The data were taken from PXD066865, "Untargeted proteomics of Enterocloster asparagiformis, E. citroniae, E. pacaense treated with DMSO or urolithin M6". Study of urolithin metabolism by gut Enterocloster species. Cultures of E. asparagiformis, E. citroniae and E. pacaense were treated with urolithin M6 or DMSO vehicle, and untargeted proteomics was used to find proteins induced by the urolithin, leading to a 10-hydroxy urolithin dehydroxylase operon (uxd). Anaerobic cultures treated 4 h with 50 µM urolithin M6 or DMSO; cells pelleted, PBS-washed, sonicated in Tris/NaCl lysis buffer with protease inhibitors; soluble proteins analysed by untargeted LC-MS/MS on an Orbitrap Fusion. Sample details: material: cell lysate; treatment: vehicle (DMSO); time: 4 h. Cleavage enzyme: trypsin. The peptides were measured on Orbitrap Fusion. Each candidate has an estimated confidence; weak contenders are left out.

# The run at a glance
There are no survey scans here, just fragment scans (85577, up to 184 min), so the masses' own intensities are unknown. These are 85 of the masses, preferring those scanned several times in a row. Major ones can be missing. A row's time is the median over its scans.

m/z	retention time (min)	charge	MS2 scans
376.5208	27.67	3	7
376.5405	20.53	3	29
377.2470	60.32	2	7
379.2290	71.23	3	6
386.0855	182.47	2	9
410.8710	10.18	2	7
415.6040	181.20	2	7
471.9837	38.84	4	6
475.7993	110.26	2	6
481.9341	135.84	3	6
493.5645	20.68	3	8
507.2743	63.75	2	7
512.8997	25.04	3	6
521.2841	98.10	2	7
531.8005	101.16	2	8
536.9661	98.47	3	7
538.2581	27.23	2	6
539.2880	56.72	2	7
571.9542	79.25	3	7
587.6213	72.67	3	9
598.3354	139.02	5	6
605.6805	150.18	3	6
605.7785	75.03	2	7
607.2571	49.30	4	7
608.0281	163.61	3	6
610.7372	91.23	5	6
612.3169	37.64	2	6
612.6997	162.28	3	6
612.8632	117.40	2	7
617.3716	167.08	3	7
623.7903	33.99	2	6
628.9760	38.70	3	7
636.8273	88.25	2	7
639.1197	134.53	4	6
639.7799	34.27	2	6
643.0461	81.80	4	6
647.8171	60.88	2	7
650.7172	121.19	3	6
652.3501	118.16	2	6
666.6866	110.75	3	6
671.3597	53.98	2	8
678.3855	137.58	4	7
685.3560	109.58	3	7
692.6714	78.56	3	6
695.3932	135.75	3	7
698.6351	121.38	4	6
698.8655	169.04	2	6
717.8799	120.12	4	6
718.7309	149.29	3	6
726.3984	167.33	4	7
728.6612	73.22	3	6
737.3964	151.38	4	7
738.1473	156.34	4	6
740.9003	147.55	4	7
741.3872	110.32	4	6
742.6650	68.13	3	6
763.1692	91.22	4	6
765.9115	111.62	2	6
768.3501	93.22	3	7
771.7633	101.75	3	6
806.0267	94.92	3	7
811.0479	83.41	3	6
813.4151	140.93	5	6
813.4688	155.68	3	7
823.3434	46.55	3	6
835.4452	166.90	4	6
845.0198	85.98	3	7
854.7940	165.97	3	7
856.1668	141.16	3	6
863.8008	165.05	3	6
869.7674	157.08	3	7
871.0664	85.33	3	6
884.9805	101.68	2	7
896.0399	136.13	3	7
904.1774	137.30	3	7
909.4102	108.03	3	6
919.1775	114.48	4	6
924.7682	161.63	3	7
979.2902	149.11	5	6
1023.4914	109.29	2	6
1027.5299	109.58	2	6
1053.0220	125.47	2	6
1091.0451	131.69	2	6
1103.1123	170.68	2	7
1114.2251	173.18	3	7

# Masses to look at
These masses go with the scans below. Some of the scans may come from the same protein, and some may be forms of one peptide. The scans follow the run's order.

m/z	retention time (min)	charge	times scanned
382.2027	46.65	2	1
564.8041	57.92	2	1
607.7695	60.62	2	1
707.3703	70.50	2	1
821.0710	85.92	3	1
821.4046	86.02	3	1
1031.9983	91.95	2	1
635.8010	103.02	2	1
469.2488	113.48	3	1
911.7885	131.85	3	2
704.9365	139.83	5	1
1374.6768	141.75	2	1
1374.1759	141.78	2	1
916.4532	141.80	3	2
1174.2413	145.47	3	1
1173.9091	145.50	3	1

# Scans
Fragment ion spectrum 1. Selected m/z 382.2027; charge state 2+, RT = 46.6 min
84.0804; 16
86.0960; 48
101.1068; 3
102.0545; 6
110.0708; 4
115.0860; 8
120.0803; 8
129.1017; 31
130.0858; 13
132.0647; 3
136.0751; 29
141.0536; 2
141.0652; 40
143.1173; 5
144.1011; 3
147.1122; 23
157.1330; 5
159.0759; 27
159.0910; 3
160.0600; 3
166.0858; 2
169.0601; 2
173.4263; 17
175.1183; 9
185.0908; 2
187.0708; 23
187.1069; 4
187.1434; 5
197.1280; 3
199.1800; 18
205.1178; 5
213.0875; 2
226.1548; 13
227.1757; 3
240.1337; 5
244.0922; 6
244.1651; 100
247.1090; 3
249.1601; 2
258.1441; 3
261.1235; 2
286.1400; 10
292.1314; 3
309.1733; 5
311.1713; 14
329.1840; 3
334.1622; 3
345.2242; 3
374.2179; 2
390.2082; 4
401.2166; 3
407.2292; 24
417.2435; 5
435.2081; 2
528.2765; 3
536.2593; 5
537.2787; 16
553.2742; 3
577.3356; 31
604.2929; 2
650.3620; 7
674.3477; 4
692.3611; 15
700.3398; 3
Candidates:
  ADGLYPK (prob. 99%)
Matched peaks: y1 = 147.1122, y2 = 244.1651, y3 = 407.2292, y5 = 577.3356, y6 = 692.3611, b2 = 187.0708, b3 = 244.0922, y1-H2O = 129.1017, y1-NH3 = 130.0858, y2-H2O = 226.1548, y6-H2O = 674.3477, b2-H2O = 169.0601, a2 = 159.0759, internal-YP = 261.1235, internal-DGL = 286.1400, imm K-NH3 = 84.0804, imm L/I = 86.0960, imm K = 101.1068, imm Y = 136.0751

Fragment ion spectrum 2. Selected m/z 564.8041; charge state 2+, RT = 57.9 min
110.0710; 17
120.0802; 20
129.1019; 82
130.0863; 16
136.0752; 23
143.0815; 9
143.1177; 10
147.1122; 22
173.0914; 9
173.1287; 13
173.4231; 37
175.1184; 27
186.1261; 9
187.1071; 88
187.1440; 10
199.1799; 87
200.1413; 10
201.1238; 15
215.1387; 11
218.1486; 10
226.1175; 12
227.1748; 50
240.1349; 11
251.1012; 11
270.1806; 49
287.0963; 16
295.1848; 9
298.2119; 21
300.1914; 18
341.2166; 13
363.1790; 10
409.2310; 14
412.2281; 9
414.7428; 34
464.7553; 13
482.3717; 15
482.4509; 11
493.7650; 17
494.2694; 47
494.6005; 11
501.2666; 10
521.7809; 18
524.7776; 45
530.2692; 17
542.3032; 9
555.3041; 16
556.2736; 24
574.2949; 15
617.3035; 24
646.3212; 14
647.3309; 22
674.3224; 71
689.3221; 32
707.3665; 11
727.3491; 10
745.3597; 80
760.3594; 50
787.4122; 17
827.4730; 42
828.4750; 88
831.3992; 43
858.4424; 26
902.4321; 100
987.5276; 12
Candidates:
  LLAAADNDVAR (prob. 99%)
Matched peaks: y1 = 175.1184, y5 = 574.2949, y6 = 689.3221, y7 = 760.3594, y8 = 831.3992, y9 = 902.4321, b2 = 227.1748, b3 = 298.2119, a2 = 199.1799

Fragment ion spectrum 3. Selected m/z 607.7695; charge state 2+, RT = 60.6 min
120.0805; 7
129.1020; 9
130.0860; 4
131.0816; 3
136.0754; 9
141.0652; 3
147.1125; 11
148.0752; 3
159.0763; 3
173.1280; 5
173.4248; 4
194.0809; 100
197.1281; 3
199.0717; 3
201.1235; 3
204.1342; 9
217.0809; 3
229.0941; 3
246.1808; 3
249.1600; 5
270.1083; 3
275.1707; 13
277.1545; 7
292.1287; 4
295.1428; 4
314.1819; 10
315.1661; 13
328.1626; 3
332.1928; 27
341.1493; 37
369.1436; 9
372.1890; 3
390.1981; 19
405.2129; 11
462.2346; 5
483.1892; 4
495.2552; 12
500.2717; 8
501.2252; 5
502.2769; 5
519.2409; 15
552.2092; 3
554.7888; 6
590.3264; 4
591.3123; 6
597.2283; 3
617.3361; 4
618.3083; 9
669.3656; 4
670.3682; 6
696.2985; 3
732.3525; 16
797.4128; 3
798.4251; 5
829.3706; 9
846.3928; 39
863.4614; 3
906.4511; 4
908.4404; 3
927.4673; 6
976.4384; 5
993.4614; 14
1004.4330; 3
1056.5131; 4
Candidates: unknown

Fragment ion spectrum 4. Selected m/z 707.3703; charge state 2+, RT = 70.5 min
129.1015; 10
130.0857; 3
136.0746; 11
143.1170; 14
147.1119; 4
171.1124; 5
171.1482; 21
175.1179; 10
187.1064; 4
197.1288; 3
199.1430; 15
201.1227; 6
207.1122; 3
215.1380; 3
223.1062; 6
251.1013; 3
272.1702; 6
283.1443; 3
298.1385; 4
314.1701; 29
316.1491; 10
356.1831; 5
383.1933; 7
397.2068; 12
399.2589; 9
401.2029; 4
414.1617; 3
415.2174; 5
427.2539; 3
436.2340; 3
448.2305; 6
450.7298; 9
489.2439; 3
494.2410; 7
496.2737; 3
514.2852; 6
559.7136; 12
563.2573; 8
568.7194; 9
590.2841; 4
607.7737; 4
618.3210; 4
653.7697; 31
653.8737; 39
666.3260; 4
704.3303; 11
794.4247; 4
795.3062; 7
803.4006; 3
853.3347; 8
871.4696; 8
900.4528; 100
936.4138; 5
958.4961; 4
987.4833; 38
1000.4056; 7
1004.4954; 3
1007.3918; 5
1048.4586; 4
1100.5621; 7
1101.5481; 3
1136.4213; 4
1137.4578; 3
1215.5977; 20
Candidates:
  VVDLSPVNTGQER (prob. 99%)
Matched peaks: y1 = 175.1179, y4 = 489.2439, y5 = 590.2841, y6 = 704.3303, y7 = 803.4006, y8 = 900.4528, y8^2 = 450.7298, y9 = 987.4833, y9^2 = 494.2410, y10 = 1100.5621, y11 = 1215.5977, b2 = 199.1430, b3 = 314.1701, b4 = 427.2539, b5 = 514.2852, b5-H2O = 496.2737, a2 = 171.1482, a4 = 399.2589, internal-PV = 197.1288, internal-LS = 201.1227, internal-DLS-H2O = 298.1385, internal-DLS = 316.1491, internal-VDLS = 415.2174

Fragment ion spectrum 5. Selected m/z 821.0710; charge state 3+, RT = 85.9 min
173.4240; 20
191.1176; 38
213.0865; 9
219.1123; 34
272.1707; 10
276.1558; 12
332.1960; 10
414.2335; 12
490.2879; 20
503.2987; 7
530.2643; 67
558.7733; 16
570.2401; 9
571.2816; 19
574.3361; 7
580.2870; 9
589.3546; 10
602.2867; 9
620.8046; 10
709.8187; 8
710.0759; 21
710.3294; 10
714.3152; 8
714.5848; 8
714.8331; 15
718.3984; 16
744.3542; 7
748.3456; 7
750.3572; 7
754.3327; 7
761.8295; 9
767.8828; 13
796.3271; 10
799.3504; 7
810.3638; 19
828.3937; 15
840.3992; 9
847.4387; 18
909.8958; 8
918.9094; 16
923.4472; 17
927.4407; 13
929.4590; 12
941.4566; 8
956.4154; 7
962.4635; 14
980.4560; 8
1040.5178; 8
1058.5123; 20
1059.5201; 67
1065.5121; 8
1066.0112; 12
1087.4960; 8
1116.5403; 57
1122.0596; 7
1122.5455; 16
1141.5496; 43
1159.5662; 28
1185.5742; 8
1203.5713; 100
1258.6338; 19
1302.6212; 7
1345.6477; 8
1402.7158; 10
Candidates:
  AFLGGKPEEETVSGPDEEVTIEK (prob. 99%)
Matched peaks: y2 = 276.1558, y4 = 490.2879, y5 = 589.3546, y6 = 718.3984, y7 = 847.4387, y8 = 962.4635, y9 = 1059.5201, y9^2 = 530.2643, y10 = 1116.5403, y10^2 = 558.7733, y11 = 1203.5713, y11^2 = 602.2867, y12 = 1302.6212, y20^2 = 1065.5121, y21^2 = 1122.0596, b2 = 219.1123, b3 = 332.1960, b6 = 574.3361, b9 = 929.4590, b10 = 1058.5123, b11 = 1159.5662, b11^2 = 580.2870, b12 = 1258.6338, b13 = 1345.6477, y11-H2O = 1185.5742, b10-H2O = 1040.5178, b11-H2O = 1141.5496, b11-H2O^2 = 571.2816, b12-H2O^2 = 620.8046, a2 = 191.1176, internal-PD = 213.0865, internal-PDEEV = 570.2401, y20^2 iso1 = 1066.0112

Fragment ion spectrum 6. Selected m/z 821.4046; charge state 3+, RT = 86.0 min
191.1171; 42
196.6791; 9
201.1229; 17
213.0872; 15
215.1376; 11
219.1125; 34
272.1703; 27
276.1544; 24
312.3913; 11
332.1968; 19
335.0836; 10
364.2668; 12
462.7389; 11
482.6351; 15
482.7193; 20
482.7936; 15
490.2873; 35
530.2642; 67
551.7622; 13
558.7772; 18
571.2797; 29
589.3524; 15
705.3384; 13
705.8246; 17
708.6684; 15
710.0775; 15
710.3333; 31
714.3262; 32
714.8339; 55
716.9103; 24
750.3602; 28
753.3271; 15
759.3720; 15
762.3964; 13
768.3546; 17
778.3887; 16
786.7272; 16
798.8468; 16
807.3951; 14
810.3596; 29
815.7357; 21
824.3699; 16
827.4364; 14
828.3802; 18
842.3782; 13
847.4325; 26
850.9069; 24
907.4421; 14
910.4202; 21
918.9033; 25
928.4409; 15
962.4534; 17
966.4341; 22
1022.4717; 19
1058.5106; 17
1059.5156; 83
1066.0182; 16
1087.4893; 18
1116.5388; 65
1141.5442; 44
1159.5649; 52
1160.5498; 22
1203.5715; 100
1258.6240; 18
Candidates:
  AFLGGKPEEETVSGPDEEVTIEK as its M+1 isotope (prob. 99%)
Matched peaks: y2 = 276.1544, y4 = 490.2873, y5 = 589.3524, y7 = 847.4325, y8 = 962.4534, y9 = 1059.5156, y9^2 = 530.2642, y10 = 1116.5388, y10^2 = 558.7772, y11 = 1203.5715, b2 = 219.1125, b3 = 332.1968, b10 = 1058.5106, b11 = 1159.5649, b12 = 1258.6240, b15^2 = 750.3602, b11-H2O = 1141.5442, b11-H2O^2 = 571.2797, a2 = 191.1171, internal-TV = 201.1229, internal-PD = 213.0872, internal-TI = 215.1376

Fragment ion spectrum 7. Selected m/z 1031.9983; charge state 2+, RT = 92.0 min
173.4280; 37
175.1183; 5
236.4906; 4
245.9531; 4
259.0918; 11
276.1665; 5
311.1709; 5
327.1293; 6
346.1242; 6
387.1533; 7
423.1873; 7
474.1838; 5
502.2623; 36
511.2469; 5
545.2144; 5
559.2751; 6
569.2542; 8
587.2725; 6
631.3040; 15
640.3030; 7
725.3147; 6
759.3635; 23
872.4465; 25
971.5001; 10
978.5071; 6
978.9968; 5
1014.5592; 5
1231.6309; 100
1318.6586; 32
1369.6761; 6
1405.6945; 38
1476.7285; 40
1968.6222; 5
Candidates:
  GAEESIASSPYVIQEPETR (prob. 99%)
Matched peaks: y1 = 175.1183, y2 = 276.1665, y4 = 502.2623, y5 = 631.3040, y6 = 759.3635, y7 = 872.4465, y10 = 1231.6309, y11 = 1318.6586, y12 = 1405.6945, y13 = 1476.7285, b4 = 387.1533, b5 = 474.1838, b6 = 587.2725, y9-NH3^2 = 559.2751, b6-H2O = 569.2542, internal-EE = 259.0918, internal-EES = 346.1242

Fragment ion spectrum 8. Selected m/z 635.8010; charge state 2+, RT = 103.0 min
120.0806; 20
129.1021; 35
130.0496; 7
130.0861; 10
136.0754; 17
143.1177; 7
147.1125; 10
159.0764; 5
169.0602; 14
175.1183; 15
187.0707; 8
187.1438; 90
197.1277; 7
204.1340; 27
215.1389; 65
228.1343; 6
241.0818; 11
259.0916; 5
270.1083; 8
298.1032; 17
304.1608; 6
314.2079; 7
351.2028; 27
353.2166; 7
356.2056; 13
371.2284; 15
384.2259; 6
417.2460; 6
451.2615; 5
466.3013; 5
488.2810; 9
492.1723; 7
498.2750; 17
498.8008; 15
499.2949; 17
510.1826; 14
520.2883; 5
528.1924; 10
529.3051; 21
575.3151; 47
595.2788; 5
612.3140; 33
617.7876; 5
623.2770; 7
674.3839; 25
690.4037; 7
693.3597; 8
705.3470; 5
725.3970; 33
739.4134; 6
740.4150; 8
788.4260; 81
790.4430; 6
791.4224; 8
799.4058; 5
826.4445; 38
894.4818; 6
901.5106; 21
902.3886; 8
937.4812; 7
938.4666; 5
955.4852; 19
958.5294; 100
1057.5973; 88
Candidates:
  EGEETLNFFGK (prob. 99%)
Matched peaks: y1 = 147.1125, y2 = 204.1340, y3 = 351.2028, y4 = 498.2750, y5 = 612.3140, y6 = 725.3970, y7 = 826.4445, y8 = 955.4852, b2 = 187.0707, y1-H2O = 129.1021, y1-NH3 = 130.0861, y8-H2O = 937.4812, y8-NH3 = 938.4666, b2-H2O = 169.0602, b3-H2O = 298.1032, b5-H2O = 528.1924, b8-H2O = 902.3886, a2 = 159.0764, imm F = 120.0806
Looks chimeric with: TIVGINVSALER/2 at m/z 636.37, with y1 = 175.1183, b2 = 215.1389, y2 = 304.1608, b3 = 314.2079, b4 = 371.2284, y3 = 417.2460, y4 = 488.2810, y5 = 575.3151, y6 = 674.3839, y7 = 788.4260, y8 = 901.5106, y9 = 958.5294, y10 = 1057.5973

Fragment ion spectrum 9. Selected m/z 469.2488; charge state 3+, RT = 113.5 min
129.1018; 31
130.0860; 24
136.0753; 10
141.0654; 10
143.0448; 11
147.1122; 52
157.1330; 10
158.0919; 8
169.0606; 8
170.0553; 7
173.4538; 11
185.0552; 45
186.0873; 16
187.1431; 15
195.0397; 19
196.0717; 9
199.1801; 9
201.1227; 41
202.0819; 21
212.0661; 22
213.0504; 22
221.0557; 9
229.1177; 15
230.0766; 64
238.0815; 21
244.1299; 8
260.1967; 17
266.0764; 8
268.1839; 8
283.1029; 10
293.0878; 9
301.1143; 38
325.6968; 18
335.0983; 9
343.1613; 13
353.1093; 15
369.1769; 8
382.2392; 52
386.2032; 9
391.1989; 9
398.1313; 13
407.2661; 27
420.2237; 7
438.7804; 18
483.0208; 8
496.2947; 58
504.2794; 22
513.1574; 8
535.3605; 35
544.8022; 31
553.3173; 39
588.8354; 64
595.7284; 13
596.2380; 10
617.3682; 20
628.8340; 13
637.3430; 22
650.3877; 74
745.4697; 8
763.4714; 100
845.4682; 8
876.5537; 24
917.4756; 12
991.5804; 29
Candidates:
  DNANDIIDKFIK (prob. 99%)
Matched peaks: y1 = 147.1122, y2 = 260.1967, y3 = 407.2661, y4 = 535.3605, y4^2 = 268.1839, y5 = 650.3877, y5^2 = 325.6968, y6 = 763.4714, y6^2 = 382.2392, y7 = 876.5537, y7^2 = 438.7804, y8 = 991.5804, y8^2 = 496.2947, y9^2 = 553.3173, y10^2 = 588.8354, b2 = 230.0766, b3 = 301.1143, y1-H2O = 129.1018, y1-NH3 = 130.0860, y9-NH3^2 = 544.8022, y11-NH3^2 = 637.3430, b2-H2O = 212.0661, b2-NH3 = 213.0504, b3-H2O = 283.1029, b4-NH3 = 398.1313, b5-NH3 = 513.1574, a2 = 202.0819, internal-NA-CO = 158.0919, internal-NA = 186.0873, internal-DI-CO = 201.1227, internal-DI = 229.1177, internal-DK = 244.1299, internal-NDI = 343.1613, internal-DKF = 391.1989, internal-IDKF = 504.2794

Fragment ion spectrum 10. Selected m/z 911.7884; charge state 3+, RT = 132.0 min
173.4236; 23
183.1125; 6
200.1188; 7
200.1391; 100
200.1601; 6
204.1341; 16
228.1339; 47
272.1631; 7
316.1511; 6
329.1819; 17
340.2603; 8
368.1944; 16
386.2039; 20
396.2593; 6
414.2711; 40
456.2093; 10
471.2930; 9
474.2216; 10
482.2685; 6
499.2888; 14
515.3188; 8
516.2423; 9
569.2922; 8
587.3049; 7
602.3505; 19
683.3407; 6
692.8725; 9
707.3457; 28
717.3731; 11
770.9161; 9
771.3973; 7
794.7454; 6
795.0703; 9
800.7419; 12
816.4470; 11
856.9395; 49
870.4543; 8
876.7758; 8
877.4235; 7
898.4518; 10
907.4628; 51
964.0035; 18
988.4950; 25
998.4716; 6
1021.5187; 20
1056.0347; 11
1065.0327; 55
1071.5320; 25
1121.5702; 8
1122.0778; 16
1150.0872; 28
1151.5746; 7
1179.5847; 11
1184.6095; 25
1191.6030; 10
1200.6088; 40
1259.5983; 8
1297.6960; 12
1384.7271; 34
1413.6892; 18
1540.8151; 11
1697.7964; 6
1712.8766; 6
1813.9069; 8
Candidates: unknown

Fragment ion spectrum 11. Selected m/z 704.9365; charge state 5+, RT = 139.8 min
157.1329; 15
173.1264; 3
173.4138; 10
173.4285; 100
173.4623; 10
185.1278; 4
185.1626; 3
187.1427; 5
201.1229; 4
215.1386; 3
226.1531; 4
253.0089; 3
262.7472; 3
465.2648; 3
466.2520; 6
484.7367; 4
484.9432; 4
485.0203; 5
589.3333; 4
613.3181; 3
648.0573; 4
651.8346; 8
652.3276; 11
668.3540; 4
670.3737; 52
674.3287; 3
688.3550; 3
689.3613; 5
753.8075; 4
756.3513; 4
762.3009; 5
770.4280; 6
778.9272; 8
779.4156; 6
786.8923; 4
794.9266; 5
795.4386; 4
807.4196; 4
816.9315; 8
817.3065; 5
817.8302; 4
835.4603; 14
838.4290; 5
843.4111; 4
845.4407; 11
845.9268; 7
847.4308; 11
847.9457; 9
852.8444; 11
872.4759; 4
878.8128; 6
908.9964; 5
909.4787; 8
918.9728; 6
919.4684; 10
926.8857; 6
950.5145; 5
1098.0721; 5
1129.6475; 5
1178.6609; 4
Candidates: none found

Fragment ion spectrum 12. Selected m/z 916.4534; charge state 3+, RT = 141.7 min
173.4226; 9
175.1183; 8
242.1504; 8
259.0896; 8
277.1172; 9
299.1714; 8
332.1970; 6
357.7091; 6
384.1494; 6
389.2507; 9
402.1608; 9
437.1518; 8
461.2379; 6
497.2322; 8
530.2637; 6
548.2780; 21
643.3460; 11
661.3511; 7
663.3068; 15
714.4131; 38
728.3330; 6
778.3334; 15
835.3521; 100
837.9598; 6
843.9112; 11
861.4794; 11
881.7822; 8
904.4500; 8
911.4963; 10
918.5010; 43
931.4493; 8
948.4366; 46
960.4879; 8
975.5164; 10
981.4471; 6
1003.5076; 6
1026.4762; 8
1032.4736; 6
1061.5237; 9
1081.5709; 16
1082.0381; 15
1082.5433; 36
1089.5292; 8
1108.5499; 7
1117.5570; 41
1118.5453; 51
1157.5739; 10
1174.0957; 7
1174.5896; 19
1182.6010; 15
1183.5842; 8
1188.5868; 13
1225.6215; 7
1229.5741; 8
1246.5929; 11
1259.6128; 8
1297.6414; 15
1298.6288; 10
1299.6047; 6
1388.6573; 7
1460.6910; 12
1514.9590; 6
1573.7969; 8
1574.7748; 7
Candidates:
  ALFESIGGEGQVAELQGLLGDDSATNR (prob. 99%)
Matched peaks: y1 = 175.1183, y6 = 663.3068, y7 = 778.3334, y8 = 835.3521, y9 = 948.4366, y10 = 1061.5237, y11 = 1118.5453, y12 = 1246.5929, b3 = 332.1970, b4 = 461.2379, b5 = 548.2780, b6 = 661.3511, b9 = 904.4500, b11 = 1089.5292, b12 = 1188.5868, b13 = 1259.6128, b14 = 1388.6573, y12-NH3 = 1229.5741, b5-H2O = 530.2637, b6-H2O = 643.3460, internal-LQ = 242.1504, internal-FE = 277.1172, internal-QVA = 299.1714
Looks chimeric with: GENTLAGADAFKLYDTYGFPLDLTR/3 at m/z 916.79, with y3 = 389.2507, b4 = 402.1608, y6 = 714.4131, y7 = 861.4794, y8 = 918.5010, y9 = 1081.5709, y11 = 1297.6414, y13 = 1573.7969

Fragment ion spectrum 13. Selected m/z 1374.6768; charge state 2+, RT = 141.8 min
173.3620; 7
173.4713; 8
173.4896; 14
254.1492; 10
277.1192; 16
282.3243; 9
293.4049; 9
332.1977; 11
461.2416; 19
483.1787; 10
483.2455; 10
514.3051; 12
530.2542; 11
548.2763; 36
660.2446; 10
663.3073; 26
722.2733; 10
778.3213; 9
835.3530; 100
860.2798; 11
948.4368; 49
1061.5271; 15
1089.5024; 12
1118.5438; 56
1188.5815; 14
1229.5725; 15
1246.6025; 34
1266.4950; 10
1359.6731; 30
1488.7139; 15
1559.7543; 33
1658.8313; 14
Candidates:
  ALFESIGGEGQVAELQGLLGDDSATNR as its M+1 isotope (prob. 99%)
Matched peaks: y6 = 663.3073, y7 = 778.3213, y8 = 835.3530, y9 = 948.4368, y10 = 1061.5271, y11 = 1118.5438, y12 = 1246.6025, y13 = 1359.6731, y14 = 1488.7139, y15 = 1559.7543, y16 = 1658.8313, b3 = 332.1977, b4 = 461.2416, b5 = 548.2763, b11 = 1089.5024, b12 = 1188.5815, y12-NH3 = 1229.5725, b5-H2O = 530.2542, internal-FE = 277.1192

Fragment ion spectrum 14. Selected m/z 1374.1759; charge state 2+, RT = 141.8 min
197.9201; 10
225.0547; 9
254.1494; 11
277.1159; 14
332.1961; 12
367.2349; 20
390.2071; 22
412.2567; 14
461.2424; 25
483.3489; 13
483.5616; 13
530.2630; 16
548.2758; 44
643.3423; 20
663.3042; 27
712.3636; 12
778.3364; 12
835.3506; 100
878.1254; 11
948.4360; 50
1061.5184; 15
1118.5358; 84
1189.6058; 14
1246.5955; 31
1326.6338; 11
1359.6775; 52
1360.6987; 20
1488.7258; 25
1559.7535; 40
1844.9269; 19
The same neutral mass as scan 12, in a different charge state and at about the same time. Recurring here: scan 12's b5, y6, y7, y8, y9, y10, y11 and y12.
Candidates:
  ALFESIGGEGQVAELQGLLGDDSATNR (prob. 99%)
Matched peaks: y3 = 390.2071, y6 = 663.3042, y7 = 778.3364, y8 = 835.3506, y9 = 948.4360, y10 = 1061.5184, y11 = 1118.5358, y12 = 1246.5955, y13 = 1359.6775, y14 = 1488.7258, y15 = 1559.7535, b3 = 332.1961, b4 = 461.2424, b5 = 548.2758, b5-H2O = 530.2630, b6-H2O = 643.3423, internal-FE = 277.1159, internal-LQGL = 412.2567

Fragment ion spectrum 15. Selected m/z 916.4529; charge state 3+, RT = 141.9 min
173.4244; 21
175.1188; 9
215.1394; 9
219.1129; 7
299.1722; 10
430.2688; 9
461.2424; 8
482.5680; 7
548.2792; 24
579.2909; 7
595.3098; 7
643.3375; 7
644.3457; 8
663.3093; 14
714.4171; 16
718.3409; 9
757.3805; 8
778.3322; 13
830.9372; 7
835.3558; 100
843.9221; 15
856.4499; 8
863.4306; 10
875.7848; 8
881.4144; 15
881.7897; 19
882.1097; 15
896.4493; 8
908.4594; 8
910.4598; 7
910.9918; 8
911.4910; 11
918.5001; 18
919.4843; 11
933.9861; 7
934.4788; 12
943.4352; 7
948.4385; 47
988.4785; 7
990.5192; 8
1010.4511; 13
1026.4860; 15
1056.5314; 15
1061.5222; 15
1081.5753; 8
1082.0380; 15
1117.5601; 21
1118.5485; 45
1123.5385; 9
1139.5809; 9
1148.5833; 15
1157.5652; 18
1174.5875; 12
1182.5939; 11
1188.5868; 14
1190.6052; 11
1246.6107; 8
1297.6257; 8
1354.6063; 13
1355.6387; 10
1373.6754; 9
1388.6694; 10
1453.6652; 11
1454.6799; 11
The same neutral mass as scan 14, in a different charge state and at about the same time. Recurring here: that scan's b5, y6, y7, y8, y9, y10, y11 and y12.
Candidates:
  ALFESIGGEGQVAELQGLLGDDSATNR (prob. 90%)
Matched peaks: y1 = 175.1188, y6 = 663.3093, y7 = 778.3322, y8 = 835.3558, y9 = 948.4385, y10 = 1061.5222, y11 = 1118.5485, y12 = 1246.6107, b4 = 461.2424, b5 = 548.2792, b12 = 1188.5868, b14 = 1388.6694, b6-H2O = 643.3375, b8-H2O = 757.3805, parent-H2O^3 = 910.4598, internal-QVA = 299.1722

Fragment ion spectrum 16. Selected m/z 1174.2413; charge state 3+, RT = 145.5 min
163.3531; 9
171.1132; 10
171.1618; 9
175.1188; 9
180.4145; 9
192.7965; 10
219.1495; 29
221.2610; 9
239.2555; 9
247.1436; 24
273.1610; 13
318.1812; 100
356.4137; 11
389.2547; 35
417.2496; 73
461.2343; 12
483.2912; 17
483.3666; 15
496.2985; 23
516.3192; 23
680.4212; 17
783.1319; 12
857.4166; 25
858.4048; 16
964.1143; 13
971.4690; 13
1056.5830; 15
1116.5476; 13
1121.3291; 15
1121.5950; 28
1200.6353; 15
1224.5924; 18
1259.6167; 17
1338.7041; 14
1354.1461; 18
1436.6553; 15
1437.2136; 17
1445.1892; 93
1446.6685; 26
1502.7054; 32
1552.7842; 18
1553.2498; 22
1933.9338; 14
Candidates:
  AVFVVDPSSTANTANIAELC[+58.0055]EESGNYVAILAHR as its M+1 isotope (prob. 90%)
Matched peaks: y1 = 175.1188, y4 = 496.2985, y6 = 680.4212, y27^2 = 1445.1892, y28^2 = 1502.7054, b2 = 171.1132, b3 = 318.1812, b4 = 417.2496, b5 = 516.3192, y15-NH3^2 = 858.4048, a4 = 389.2547, internal-VF-CO = 219.1495, internal-VF = 247.1436

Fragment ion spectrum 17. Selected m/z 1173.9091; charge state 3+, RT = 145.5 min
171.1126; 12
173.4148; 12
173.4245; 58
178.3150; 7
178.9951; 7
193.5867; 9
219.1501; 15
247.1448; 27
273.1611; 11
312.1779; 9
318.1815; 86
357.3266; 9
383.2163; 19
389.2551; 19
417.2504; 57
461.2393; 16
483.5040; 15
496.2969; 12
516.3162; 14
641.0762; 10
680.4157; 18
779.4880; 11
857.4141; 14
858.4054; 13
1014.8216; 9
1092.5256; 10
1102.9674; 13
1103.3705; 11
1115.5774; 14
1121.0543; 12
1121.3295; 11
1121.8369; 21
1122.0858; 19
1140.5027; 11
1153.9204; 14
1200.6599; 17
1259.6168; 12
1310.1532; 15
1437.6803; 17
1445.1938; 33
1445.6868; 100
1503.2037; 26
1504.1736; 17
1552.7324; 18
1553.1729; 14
Candidates:
  AVFVVDPSSTANTANIAELC[+58.0055]EESGNYVAILAHR (prob. 90%)
Matched peaks: y2 = 312.1779, y3 = 383.2163, y4 = 496.2969, y6 = 680.4157, y7 = 779.4880, y11 = 1200.6599, y27^2 = 1445.1938, b2 = 171.1126, b3 = 318.1815, b4 = 417.2504, b5 = 516.3162, y15-NH3^2 = 858.4054, a4 = 389.2551, internal-FVVD = 461.2393, y27^2 iso1 = 1445.6868

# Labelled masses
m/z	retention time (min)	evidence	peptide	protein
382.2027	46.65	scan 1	ADGLYPK	Sugar ABC transporter substrate-binding protein (A0ABV1D484)
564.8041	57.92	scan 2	LLAAADNDVAR	clpX
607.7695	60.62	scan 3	unassigned	-
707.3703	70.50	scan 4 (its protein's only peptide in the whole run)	VVDLSPVNTGQER	Heavy-metal chelation domain-containing protein (C0D9G6) (rests on one peptide)
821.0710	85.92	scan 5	AFLGGKPEEETVSGPDEEVTIEK	clpX
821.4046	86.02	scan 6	AFLGGKPEEETVSGPDEEVTIEK as its M+1 isotope	clpX
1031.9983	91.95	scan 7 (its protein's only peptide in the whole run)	GAEESIASSPYVIQEPETR	trmB (rests on one peptide)
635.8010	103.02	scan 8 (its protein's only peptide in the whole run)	EGEETLNFFGK	DUF4364 family protein (A0A3E2VFC7) (rests on one peptide)
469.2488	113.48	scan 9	DNANDIIDKFIK	Sugar ABC transporter substrate-binding protein (A0ABV1D484)
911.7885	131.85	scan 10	unassigned	-
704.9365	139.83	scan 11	unassigned	-
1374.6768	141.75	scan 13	ALFESIGGEGQVAELQGLLGDDSATNR as its M+1 isotope	Sugar ABC transporter substrate-binding protein (A0ABV1D484)
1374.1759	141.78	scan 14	ALFESIGGEGQVAELQGLLGDDSATNR	Sugar ABC transporter substrate-binding protein (A0ABV1D484)
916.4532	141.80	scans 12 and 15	ALFESIGGEGQVAELQGLLGDDSATNR	Sugar ABC transporter substrate-binding protein (A0ABV1D484)
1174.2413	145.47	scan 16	AVFVVDPSSTANTANIAELC[+58.0055]EESGNYVAILAHR as its M+1 isotope	Sugar ABC transporter substrate-binding protein (A0ABV1D484)
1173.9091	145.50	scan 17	AVFVVDPSSTANTANIAELC[+58.0055]EESGNYVAILAHR	Sugar ABC transporter substrate-binding protein (A0ABV1D484)

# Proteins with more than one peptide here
- Scans 1, 9, 12, 13, 14, 15, 16 and 17: 4 peptides of Sugar ABC transporter substrate-binding protein (WMQ36_09615, A0ABV1D484, Enterocloster hominis). These scans cover residues 129-168, 191-217 and 356-367 of its 387 residues.
- Scans 2, 5 and 6: 2 peptides of ATP-dependent Clp protease, ATP-binding subunit ClpX (clpX, C0CVK9, [Clostridium] asparagiforme). These scans cover residues 156-178 and 231-241 of its 477 residues.